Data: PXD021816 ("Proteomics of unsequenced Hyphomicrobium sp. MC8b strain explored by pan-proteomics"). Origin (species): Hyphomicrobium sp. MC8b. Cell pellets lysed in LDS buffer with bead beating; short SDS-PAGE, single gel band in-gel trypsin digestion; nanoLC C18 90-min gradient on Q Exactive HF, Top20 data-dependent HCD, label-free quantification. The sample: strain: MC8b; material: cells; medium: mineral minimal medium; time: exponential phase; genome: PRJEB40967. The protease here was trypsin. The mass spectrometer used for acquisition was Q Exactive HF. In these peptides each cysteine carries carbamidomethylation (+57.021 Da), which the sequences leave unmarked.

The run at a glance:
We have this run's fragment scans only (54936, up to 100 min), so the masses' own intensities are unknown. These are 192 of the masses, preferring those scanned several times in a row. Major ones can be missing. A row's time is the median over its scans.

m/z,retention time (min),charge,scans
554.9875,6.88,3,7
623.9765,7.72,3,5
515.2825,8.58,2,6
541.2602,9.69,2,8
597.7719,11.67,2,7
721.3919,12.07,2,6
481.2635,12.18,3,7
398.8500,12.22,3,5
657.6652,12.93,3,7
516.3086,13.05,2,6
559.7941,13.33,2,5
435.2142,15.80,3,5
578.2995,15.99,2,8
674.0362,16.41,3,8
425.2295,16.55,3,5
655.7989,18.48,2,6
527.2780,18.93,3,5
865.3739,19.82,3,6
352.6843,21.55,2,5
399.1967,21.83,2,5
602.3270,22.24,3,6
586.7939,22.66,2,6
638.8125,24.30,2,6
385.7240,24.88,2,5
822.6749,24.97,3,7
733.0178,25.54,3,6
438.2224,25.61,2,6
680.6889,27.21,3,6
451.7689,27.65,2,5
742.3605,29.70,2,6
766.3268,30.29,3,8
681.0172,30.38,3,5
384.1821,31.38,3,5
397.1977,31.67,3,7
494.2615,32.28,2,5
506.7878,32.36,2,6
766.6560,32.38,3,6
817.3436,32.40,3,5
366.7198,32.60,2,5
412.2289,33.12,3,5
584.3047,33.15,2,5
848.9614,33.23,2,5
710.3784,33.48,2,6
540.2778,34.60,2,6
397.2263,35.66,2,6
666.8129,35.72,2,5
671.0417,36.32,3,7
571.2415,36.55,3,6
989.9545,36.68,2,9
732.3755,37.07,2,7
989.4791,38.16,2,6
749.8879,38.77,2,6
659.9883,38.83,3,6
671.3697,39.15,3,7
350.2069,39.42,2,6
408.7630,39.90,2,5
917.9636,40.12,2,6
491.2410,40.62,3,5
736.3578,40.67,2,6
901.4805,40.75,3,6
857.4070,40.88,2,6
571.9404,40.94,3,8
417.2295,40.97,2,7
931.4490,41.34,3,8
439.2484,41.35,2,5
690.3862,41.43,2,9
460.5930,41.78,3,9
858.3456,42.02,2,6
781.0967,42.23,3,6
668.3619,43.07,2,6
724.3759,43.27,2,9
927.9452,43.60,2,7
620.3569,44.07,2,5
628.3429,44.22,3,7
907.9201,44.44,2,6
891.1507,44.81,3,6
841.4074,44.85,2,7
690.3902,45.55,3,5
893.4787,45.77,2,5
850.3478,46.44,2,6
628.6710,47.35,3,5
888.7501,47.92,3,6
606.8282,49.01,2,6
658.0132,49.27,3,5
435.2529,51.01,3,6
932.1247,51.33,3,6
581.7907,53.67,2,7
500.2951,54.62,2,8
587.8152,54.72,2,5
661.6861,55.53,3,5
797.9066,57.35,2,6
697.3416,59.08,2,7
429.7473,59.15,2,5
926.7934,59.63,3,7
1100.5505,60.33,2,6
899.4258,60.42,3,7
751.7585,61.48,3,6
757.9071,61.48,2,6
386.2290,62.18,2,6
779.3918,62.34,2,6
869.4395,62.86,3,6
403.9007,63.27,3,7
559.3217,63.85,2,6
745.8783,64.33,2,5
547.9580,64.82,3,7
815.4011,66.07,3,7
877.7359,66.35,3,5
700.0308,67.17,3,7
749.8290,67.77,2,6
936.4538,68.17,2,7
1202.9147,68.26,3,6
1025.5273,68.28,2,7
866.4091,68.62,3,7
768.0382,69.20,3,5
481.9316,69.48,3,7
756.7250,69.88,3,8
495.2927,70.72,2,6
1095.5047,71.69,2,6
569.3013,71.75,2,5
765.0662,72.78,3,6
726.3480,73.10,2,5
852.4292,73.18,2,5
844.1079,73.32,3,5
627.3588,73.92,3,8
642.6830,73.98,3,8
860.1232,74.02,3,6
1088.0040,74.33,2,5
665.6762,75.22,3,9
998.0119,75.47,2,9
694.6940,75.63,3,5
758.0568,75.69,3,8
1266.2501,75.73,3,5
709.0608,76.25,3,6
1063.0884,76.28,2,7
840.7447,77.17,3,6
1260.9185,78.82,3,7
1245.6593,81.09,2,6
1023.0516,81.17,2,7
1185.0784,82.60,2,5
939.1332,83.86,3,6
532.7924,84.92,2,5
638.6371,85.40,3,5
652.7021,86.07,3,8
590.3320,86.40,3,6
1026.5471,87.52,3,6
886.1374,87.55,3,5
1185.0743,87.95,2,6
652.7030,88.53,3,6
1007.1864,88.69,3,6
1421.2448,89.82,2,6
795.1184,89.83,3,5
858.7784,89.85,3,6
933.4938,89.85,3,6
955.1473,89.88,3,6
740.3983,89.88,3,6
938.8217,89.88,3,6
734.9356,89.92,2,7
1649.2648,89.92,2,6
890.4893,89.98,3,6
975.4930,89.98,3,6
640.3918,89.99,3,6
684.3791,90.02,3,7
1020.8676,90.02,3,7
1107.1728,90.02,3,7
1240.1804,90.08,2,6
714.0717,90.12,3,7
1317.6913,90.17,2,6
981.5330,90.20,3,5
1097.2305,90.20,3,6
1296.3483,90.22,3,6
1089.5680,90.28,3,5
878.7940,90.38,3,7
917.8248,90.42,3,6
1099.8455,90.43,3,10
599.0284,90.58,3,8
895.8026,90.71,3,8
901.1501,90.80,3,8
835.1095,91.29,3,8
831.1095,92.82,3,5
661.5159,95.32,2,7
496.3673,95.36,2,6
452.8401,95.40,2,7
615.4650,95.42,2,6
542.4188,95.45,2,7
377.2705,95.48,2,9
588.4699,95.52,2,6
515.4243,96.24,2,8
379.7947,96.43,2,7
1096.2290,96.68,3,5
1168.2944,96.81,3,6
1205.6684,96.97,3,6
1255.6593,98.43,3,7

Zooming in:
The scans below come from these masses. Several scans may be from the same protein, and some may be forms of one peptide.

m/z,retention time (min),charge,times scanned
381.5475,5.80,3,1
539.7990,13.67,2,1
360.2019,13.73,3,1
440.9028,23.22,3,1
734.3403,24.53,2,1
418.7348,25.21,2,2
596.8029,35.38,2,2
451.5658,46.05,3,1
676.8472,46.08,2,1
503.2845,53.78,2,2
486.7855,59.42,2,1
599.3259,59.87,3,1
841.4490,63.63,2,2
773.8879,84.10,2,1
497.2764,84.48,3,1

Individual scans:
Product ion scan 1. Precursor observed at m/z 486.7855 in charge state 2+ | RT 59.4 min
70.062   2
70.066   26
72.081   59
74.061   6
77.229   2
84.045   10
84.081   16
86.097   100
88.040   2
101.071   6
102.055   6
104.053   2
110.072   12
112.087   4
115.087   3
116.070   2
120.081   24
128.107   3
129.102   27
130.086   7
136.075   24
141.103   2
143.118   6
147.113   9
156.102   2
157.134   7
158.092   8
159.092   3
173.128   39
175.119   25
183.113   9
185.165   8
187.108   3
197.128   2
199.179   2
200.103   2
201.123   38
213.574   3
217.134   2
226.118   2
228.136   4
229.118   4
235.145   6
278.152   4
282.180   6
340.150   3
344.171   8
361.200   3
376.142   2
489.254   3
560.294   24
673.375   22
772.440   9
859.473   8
Likeliest peptide: LSVLAQWR - 99%
Source protein: Ribosomal RNA small subunit methyltransferase A (rsmA, N0BB44, Hyphomicrobium denitrificans)
Fragment assignments: {"y1": 175.119, "y2": 361.200, "y3": 489.254, "y4": 560.294, "y5": 673.375, "y6": 772.440, "y7": 859.473, "b2": 201.123, "y1-NH3": 158.092, "y2-NH3": 344.171, "b2-H2O": 183.113, "b3-H2O": 282.180, "a2": 173.128, "internal SV": 187.108, "internal AQ": 200.103, "V immonium": 72.081, "Q-NH3 immonium": 84.045, "L/I immonium": 86.097, "Q immonium": 101.071, "R-NH3 immonium": 112.087, "W immonium": 159.092}

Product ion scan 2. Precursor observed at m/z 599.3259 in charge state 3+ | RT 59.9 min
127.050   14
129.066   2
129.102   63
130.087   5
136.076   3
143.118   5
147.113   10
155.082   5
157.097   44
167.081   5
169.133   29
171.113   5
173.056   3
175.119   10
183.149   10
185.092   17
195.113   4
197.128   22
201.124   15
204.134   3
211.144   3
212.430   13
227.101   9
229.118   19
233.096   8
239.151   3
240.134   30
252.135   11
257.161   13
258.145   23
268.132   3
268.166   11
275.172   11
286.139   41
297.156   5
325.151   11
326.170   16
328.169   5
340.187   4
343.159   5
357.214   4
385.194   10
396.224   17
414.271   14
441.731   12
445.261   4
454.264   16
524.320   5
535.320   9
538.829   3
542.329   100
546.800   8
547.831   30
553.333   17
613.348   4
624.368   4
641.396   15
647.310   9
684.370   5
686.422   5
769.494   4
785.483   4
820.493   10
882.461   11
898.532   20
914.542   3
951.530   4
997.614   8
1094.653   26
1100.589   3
Likeliest peptide: GDLGVEMPVEKVPGIQK - 99%
Source protein: a variant or close relative of Pyruvate kinase (HYPDE_36823, N0BF41, Hyphomicrobium denitrificans)
Fragment assignments: {"y1": 147.113, "y2": 275.172, "y5": 542.329, "y6": 641.396, "y7": 769.494, "y8": 898.532, "y9": 997.614, "y10": 1094.653, "y10²⁺": 547.831, "y11²⁺": 613.348, "b2": 173.056, "b3": 286.139, "b4": 343.159, "y1-H2O": 129.102, "y1-NH3": 130.087, "y2-H2O": 257.161, "y6-NH3": 624.368, "y10-H2O²⁺": 538.829, "b3-H2O": 268.132, "b4-H2O": 325.151, "a3": 258.145, "internal PGI": 268.166, "internal PVE": 326.170, "internal MPV": 328.169, "internal VEK": 357.214, "internal PGIQ": 396.224, "internal PVEK": 454.264, "internal PVEKV": 553.333}

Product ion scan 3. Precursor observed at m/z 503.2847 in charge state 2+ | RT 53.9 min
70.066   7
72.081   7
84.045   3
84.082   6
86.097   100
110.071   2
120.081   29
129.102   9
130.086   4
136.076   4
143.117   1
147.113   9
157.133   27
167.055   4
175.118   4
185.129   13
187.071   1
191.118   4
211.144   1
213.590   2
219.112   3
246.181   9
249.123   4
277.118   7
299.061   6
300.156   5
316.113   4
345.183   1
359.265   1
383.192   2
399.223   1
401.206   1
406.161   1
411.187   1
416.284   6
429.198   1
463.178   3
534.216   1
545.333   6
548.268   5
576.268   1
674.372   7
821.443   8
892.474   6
Likeliest peptide: IAFEEGLVK - 99%
Source protein: Pyruvate kinase (HYPDE_36823, N0BF41, Hyphomicrobium denitrificans)
Fragment assignments: {"y1": 147.113, "y2": 246.181, "y3": 359.265, "y4": 416.284, "y5": 545.333, "y6": 674.372, "y7": 821.443, "y8": 892.474, "b2": 185.129, "y1-H2O": 129.102, "y1-NH3": 130.086, "a2": 157.133, "internal EG": 187.071, "internal AF-CO": 191.118, "internal AF": 219.112, "internal FE-CO": 249.123, "internal FE": 277.118, "internal EGL": 300.156, "internal EEG": 316.113, "internal EGLV": 399.223, "internal FEE": 406.161, "internal EEGL": 429.198, "V immonium": 72.081, "E-H2O immonium": 84.045, "K-NH3 immonium": 84.082, "L/I immonium": 86.097, "F immonium": 120.081}

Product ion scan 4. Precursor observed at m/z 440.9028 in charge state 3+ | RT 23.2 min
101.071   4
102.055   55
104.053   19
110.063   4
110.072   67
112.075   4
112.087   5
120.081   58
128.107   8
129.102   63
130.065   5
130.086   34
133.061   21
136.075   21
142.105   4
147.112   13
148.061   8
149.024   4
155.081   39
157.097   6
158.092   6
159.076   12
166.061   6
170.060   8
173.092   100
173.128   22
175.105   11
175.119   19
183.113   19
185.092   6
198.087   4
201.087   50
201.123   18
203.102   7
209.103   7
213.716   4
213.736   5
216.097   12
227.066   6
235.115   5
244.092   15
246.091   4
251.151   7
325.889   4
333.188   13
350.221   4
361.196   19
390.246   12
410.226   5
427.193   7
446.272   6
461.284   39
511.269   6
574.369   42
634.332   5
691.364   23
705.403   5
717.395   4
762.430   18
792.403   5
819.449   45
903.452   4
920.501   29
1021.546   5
Likeliest peptide: AEVTTGGMLASRK - 99%
Source protein: Pyruvate kinase (HYPDE_36823, N0BF41, Hyphomicrobium denitrificans)
Fragment assignments: {"y1": 147.112, "y3": 390.246, "y4": 461.284, "y5": 574.369, "y6": 705.403, "y7": 762.430, "y8": 819.449, "y8²⁺": 410.226, "y9": 920.501, "y10": 1021.546, "y10²⁺": 511.269, "b2": 201.087, "y1-H2O": 129.102, "y1-NH3": 130.086, "a2": 173.092, "internal TGG-H2O": 198.087, "internal TGG": 216.097, "internal GGM": 246.091, "E immonium": 102.055, "M immonium": 104.053, "R-NH3 immonium": 112.087}

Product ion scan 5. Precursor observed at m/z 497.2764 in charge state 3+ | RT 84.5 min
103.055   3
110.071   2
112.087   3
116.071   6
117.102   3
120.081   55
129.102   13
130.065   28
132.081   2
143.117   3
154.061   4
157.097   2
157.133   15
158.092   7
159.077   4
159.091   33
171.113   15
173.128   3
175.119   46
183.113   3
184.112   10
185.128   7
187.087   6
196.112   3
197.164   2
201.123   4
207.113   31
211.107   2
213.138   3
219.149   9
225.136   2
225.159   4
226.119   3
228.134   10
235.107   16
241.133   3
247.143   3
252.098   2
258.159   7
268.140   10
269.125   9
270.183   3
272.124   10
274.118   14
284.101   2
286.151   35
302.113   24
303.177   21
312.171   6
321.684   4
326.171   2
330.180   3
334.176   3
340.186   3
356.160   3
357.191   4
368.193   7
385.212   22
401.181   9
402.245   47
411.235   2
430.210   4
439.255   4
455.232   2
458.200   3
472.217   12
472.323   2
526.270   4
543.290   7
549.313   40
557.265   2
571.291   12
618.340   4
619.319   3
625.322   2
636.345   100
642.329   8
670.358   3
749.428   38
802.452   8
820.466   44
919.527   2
Likeliest peptide: LGVDWVALSFVQR - 99%
Source protein: Pyruvate kinase (HYPDE_36823, N0BF41, Hyphomicrobium denitrificans)
Fragment assignments: {"y1": 175.119, "y2": 303.177, "y3": 402.245, "y4": 549.313, "y5": 636.345, "y6": 749.428, "y7": 820.466, "y8": 919.527, "b2": 171.113, "b3": 270.183, "b4": 385.212, "b5": 571.291, "b6": 670.358, "y1-NH3": 158.092, "y2-NH3": 286.151, "y5-H2O": 618.340, "y5-NH3": 619.319, "y7-H2O": 802.452, "a2": 143.117, "a5": 543.290, "internal GV-CO": 129.102, "internal GV": 157.097, "internal AL-CO": 157.133, "internal LS-CO": 173.128, "internal LS-H2O": 183.113, "internal AL": 185.128, "internal LS": 201.123, "internal SF-CO": 207.113, "internal FV-CO": 219.149, "internal VQ": 228.134, "internal SF": 235.107, "internal FV": 247.143, "internal GVD": 272.124, "internal DW-CO": 274.118, "internal DW": 302.113, "internal SFV": 334.176, "internal WVA": 357.191, "internal VDW": 401.181, "internal GVDW": 458.200, "internal DWVA": 472.217, "R-NH3 immonium": 112.087, "F immonium": 120.081, "W immonium": 159.091}

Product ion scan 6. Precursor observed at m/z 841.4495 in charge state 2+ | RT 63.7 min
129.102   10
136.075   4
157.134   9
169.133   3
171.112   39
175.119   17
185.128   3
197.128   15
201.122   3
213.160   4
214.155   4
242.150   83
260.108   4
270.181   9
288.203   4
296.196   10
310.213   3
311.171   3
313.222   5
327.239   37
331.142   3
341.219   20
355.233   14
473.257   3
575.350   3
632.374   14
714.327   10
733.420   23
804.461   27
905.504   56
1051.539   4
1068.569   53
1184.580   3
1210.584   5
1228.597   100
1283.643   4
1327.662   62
Likeliest peptide: LGAIVCYTATGSTVLR - 99%
Source protein: Pyruvate kinase (HYPDE_36823, N0BF41, Hyphomicrobium denitrificans)
Fragment assignments: {"y1": 175.119, "y2": 288.203, "y5": 575.350, "y6": 632.374, "y7": 733.420, "y8": 804.461, "y9": 905.504, "y10": 1068.569, "y11": 1228.597, "y12": 1327.662, "b2": 171.112, "b3": 242.150, "b4": 355.233, "y10-NH3": 1051.539, "y11-H2O": 1210.584, "a3": 214.155, "a4": 327.239, "internal AI-CO": 157.134, "internal AI": 185.128, "internal TV": 201.122, "internal IV": 213.160, "internal VC": 260.108, "internal GAIV": 341.219, "Y immonium": 136.075}

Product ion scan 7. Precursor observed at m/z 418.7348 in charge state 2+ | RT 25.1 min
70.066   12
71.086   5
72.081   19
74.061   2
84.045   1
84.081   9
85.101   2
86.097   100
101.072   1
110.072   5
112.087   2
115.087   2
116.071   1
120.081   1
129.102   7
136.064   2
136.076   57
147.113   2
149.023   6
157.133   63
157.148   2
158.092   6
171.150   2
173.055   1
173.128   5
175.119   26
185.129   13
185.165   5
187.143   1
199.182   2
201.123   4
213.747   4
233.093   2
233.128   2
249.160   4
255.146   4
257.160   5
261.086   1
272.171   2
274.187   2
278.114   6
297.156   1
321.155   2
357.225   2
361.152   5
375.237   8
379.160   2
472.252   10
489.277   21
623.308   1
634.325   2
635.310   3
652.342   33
Likeliest peptide: ALYNTVR - 98%
Source protein: Pyruvate kinase (HYPDE_36823, N0BF41, Hyphomicrobium denitrificans)
Fragment assignments: {"y1": 175.119, "y2": 274.187, "y3": 375.237, "y4": 489.277, "y5": 652.342, "b2": 185.129, "y1-NH3": 158.092, "y2-NH3": 257.160, "y3-H2O": 357.225, "y4-NH3": 472.252, "y5-H2O": 634.325, "y5-NH3": 635.310, "a2": 157.133, "internal TV-CO": 173.128, "internal TV": 201.123, "internal YN": 278.114, "internal YNT-H2O": 361.152, "internal YNT": 379.160, "V immonium": 72.081, "T immonium": 74.061, "L/I immonium": 86.097, "R-NH3 immonium": 112.087, "Y immonium": 136.076}

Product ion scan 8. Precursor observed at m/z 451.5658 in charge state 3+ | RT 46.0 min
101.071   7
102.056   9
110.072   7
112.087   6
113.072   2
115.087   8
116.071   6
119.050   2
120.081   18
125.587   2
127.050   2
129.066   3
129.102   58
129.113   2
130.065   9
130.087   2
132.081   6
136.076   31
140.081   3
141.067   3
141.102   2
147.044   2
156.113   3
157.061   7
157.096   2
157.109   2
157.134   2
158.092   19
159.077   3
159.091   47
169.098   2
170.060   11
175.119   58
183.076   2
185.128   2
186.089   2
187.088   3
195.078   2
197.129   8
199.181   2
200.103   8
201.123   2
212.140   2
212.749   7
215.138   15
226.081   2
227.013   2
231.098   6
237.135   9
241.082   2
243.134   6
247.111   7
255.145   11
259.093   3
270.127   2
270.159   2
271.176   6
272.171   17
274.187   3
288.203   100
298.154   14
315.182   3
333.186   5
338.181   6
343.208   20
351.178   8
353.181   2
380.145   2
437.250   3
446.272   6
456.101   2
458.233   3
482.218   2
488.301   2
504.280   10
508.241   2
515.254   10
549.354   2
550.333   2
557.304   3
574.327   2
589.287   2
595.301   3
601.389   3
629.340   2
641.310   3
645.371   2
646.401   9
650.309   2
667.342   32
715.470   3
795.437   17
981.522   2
Likeliest peptide: IEEWKYTDLR - 99%
Source protein: Iron-regulated ABC transporter permease protein SufD (SAMN04488557_0946, A0A1I7N0M5, Hyphomicrobium facile)
Fragment assignments: {"y1": 175.119, "y2": 288.203, "y4": 504.280, "y5": 667.342, "y6": 795.437, "y7": 981.522, "b2": 243.134, "y1-H2O": 157.109, "y1-NH3": 158.092, "y2-NH3": 271.176, "y5-NH3": 650.309, "a2": 215.138, "internal EE-CO": 231.098, "internal EE-H2O": 241.082, "internal EE": 259.093, "internal WK": 315.182, "internal YTD": 380.145, "internal KYTD": 508.241, "E immonium": 102.056, "R-NH3 immonium": 112.087, "R immonium": 129.113, "Y immonium": 136.076, "W immonium": 159.091}

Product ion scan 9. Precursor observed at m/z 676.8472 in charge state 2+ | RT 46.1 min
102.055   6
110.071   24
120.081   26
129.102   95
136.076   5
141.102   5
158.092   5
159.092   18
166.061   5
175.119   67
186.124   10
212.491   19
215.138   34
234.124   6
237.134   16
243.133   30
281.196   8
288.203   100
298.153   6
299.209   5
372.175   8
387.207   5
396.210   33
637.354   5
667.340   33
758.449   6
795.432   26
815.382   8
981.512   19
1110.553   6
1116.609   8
Same neutral mass as scan 8, in a different charge state and at about the same time. Shared peaks include that scan's b2, y1, y2, y5, y6 and y7.
Likeliest peptide: IEEWKYTDLR - 99%
Source protein: Iron-regulated ABC transporter permease protein SufD (SAMN04488557_0946, A0A1I7N0M5, Hyphomicrobium facile)
Fragment assignments: {"y1": 175.119, "y2": 288.203, "y5": 667.340, "y6": 795.432, "y7": 981.512, "y8": 1110.553, "b2": 243.133, "b3": 372.175, "y1-NH3": 158.092, "a2": 215.138, "E immonium": 102.055, "Y immonium": 136.076, "W immonium": 159.092}

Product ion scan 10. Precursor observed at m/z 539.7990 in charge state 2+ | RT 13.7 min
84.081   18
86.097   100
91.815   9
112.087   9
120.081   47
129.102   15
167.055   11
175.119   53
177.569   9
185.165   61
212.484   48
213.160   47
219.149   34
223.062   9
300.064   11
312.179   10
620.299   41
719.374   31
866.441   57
Likeliest peptide: IVFVNGHHR - 99%
Source protein: Iron-regulated ABC transporter permease protein SufD (SAMN04488557_0946, A0A1I7N0M5, Hyphomicrobium facile)
Fragment assignments: {"y1": 175.119, "y2": 312.179, "y5": 620.299, "y6": 719.374, "y7": 866.441, "b2": 213.160, "a2": 185.165, "L/I immonium": 86.097, "R-NH3 immonium": 112.087, "F immonium": 120.081}

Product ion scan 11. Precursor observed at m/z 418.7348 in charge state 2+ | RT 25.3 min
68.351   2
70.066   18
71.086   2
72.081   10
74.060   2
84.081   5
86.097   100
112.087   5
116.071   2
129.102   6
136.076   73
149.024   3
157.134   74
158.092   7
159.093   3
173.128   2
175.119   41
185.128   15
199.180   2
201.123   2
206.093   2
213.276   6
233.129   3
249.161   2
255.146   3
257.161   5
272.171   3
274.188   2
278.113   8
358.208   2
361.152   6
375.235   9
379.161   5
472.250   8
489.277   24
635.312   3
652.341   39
The same precursor as scan 7 and at about the same time. Shared peaks include that scan's b2, y1, y2, y3, y4 and y5.
Likeliest peptide: ALYNTVR - 99%
Source protein: Pyruvate kinase (HYPDE_36823, N0BF41, Hyphomicrobium denitrificans)
Fragment assignments: {"y1": 175.119, "y2": 274.188, "y3": 375.235, "y4": 489.277, "y5": 652.341, "b2": 185.128, "y1-NH3": 158.092, "y2-NH3": 257.161, "y3-NH3": 358.208, "y4-NH3": 472.250, "y5-NH3": 635.312, "a2": 157.134, "internal TV-CO": 173.128, "internal TV": 201.123, "internal YN": 278.113, "internal YNT-H2O": 361.152, "internal YNT": 379.161, "V immonium": 72.081, "T immonium": 74.060, "L/I immonium": 86.097, "R-NH3 immonium": 112.087, "Y immonium": 136.076}

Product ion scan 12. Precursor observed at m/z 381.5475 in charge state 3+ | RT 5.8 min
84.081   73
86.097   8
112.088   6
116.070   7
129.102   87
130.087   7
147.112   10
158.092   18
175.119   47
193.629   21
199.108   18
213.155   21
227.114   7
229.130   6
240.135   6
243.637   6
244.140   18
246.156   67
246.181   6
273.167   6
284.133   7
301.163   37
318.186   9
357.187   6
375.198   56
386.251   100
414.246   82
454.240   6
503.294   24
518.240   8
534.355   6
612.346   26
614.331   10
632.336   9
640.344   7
Likeliest peptide: SRGIPEKEAR - 99%
Source protein: Iron-regulated ABC transporter permease protein SufD (SAMN04488557_0946, A0A1I7N0M5, Hyphomicrobium facile)
Fragment assignments: {"y1": 175.119, "y2": 246.156, "y3": 375.198, "y4": 503.294, "y5": 632.336, "b2": 244.140, "b3": 301.163, "b4": 414.246, "b6": 640.344, "y1-NH3": 158.092, "y2-NH3": 229.130, "y3-H2O": 357.187, "y4-NH3²⁺": 243.637, "y5-H2O": 614.331, "b2-NH3": 227.114, "b3-NH3": 284.133, "a3": 273.167, "a4": 386.251, "a6": 612.346, "K-NH3 immonium": 84.081, "L/I immonium": 86.097, "R-NH3 immonium": 112.088}

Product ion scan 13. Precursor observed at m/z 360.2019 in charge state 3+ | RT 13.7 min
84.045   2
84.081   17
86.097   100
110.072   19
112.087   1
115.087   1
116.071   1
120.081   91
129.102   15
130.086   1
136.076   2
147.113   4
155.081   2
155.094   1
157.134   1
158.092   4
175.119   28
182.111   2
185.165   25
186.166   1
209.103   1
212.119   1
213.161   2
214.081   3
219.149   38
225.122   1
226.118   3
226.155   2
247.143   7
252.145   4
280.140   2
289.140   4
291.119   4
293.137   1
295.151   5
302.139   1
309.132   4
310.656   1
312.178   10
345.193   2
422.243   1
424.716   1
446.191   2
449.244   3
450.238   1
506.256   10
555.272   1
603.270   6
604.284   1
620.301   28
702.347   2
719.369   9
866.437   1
The same neutral mass as scan 10, in a different charge state and at about the same time. The peaks in common include scan 10's b2, y1, y2, y5, y6 and y7.
Likeliest peptide: IVFVNGHHR - 99%
Source protein: Iron-regulated ABC transporter permease protein SufD (SAMN04488557_0946, A0A1I7N0M5, Hyphomicrobium facile)
Fragment assignments: {"y1": 175.119, "y2": 312.178, "y3²⁺": 225.122, "y4": 506.256, "y5": 620.301, "y5²⁺": 310.656, "y6": 719.369, "y7": 866.437, "b2": 213.161, "y1-NH3": 158.092, "y2-NH3": 295.151, "y5-NH3": 603.270, "y5-NH3²⁺": 302.139, "y6-NH3": 702.347, "a2": 185.165, "internal VF-CO": 219.149, "internal VF": 247.143, "internal NGH": 309.132, "internal NGHH": 446.191, "L/I immonium": 86.097, "H immonium": 110.072, "R-NH3 immonium": 112.087, "F immonium": 120.081}

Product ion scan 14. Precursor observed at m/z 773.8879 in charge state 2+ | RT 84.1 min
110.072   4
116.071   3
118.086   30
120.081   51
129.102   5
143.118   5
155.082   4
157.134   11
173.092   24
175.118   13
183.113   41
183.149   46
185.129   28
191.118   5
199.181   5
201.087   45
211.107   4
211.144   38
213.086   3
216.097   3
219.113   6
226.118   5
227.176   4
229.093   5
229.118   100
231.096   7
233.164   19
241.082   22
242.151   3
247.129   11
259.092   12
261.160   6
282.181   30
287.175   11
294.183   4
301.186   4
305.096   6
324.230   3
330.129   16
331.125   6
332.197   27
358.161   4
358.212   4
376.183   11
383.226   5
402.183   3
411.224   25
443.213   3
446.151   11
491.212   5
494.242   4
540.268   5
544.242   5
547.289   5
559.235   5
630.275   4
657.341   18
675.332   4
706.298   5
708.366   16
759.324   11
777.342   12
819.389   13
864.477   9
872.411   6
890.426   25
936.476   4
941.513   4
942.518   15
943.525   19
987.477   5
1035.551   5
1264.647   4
Likeliest peptide: IAFVDESGAPIAEEV - 90%
Source protein: Pyruvate kinase (HYPDE_36823, N0BF41, Hyphomicrobium denitrificans)
Fragment assignments: {"y1": 118.086, "y2": 247.129, "y6": 657.341, "b2": 185.129, "b3": 332.197, "b6": 675.332, "b8": 819.389, "b9": 890.426, "b10": 987.477, "y2-H2O": 229.118, "y3-H2O": 358.161, "b9-H2O": 872.411, "a2": 157.134, "internal SGA": 216.097, "internal GAP": 226.118, "internal API": 282.181, "internal AEE": 330.129, "internal PIAE": 411.224, "internal IAEE": 443.213, "internal FVDE": 491.212, "internal PIAEE": 540.268, "F immonium": 120.081}

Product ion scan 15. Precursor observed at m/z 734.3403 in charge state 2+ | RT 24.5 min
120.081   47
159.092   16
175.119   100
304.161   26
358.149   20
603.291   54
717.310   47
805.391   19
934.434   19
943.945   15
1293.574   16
Likeliest peptide: FDRDETLGTEER - 90%
Source protein: a variant or close relative of Pyruvate kinase (HYPDE_36823, N0BF41, Hyphomicrobium denitrificans)
Fragment assignments: {"y1": 175.119, "y2": 304.161, "y7": 805.391, "y10²⁺": 603.291, "b8": 934.434, "b11": 1293.574, "F immonium": 120.081}

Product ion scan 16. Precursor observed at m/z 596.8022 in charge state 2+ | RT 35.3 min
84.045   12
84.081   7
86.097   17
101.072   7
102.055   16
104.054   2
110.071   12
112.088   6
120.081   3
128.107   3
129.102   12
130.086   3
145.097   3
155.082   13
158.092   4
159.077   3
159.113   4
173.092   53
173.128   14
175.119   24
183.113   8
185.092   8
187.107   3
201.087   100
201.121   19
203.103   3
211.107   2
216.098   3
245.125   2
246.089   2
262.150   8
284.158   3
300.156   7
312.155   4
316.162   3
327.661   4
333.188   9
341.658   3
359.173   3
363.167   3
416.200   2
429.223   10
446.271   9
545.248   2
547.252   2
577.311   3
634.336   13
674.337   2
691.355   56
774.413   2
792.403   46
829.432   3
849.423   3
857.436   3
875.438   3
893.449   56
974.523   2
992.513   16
Against scan 4, the neutral mass is about 128.10 Da lighter. Shared peaks include that scan's b2. Moved by the same mass: scan 4's y3 to 262.150 (y2 here), y4 to 333.188 (y3 here), y5 to 446.271 (y4 here), y6 to 577.311 (y5 here), y7 to 634.336 (y6 here).
Likeliest peptide: AEVTTGGMLASR - 99%
Source protein: Pyruvate kinase (HYPDE_36823, N0BF41, Hyphomicrobium denitrificans)
Fragment assignments: {"y1": 175.119, "y2": 262.150, "y3": 333.188, "y4": 446.271, "y5": 577.311, "y6": 634.336, "y7": 691.355, "y8": 792.403, "y9": 893.449, "y10": 992.513, "b2": 201.087, "b3": 300.156, "y1-NH3": 158.092, "y2-NH3": 245.125, "y3-NH3": 316.162, "y7-NH3": 674.337, "y9-H2O": 875.438, "a2": 173.092, "internal TG": 159.077, "internal VT-CO": 173.128, "internal VT-H2O": 183.113, "internal TT-H2O": 185.092, "internal VT": 201.121, "internal TT": 203.103, "internal TGG": 216.098, "internal GGM": 246.089, "internal GGML": 359.173, "E-H2O immonium": 84.045, "L/I immonium": 86.097, "E immonium": 102.055, "M immonium": 104.054, "R-NH3 immonium": 112.088}

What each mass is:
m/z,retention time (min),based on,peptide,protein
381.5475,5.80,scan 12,SRGIPEKEAR,Iron-regulated ABC transporter permease protein SufD (A0A1I7N0M5)
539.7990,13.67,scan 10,IVFVNGHHR,Iron-regulated ABC transporter permease protein SufD (A0A1I7N0M5)
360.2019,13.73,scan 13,IVFVNGHHR,Iron-regulated ABC transporter permease protein SufD (A0A1I7N0M5)
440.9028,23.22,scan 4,AEVTTGGMLASRK,Pyruvate kinase (N0BF41)
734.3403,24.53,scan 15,FDRDETLGTEER,a variant or close relative of Pyruvate kinase (N0BF41)
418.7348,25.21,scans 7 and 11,ALYNTVR,Pyruvate kinase (N0BF41)
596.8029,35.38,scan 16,AEVTTGGMLASR,Pyruvate kinase (N0BF41)
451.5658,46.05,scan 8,IEEWKYTDLR,Iron-regulated ABC transporter permease protein SufD (A0A1I7N0M5)
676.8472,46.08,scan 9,IEEWKYTDLR,Iron-regulated ABC transporter permease protein SufD (A0A1I7N0M5)
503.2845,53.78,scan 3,IAFEEGLVK,Pyruvate kinase (N0BF41)
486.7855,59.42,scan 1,LSVLAQWR,rsmA
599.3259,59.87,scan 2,GDLGVEMPVEKVPGIQK,a variant or close relative of Pyruvate kinase (N0BF41)
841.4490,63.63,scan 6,LGAIVCYTATGSTVLR,Pyruvate kinase (N0BF41)
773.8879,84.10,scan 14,IAFVDESGAPIAEEV,Pyruvate kinase (N0BF41)
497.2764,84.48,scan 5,LGVDWVALSFVQR,Pyruvate kinase (N0BF41)

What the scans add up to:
- Scans 2, 3, 4, 5, 6, 7, 11, 14, 15 and 16: 9 peptides of Pyruvate kinase (HYPDE_36823, N0BF41, Hyphomicrobium denitrificans) or of its close relatives.
- Scans 8, 9, 10, 12 and 13: 3 peptides of Iron-regulated ABC transporter permease protein SufD (SAMN04488557_0946, A0A1I7N0M5, Hyphomicrobium facile). These scans cover residues 52-61, 98-106 and 398-407 of its 445 residues.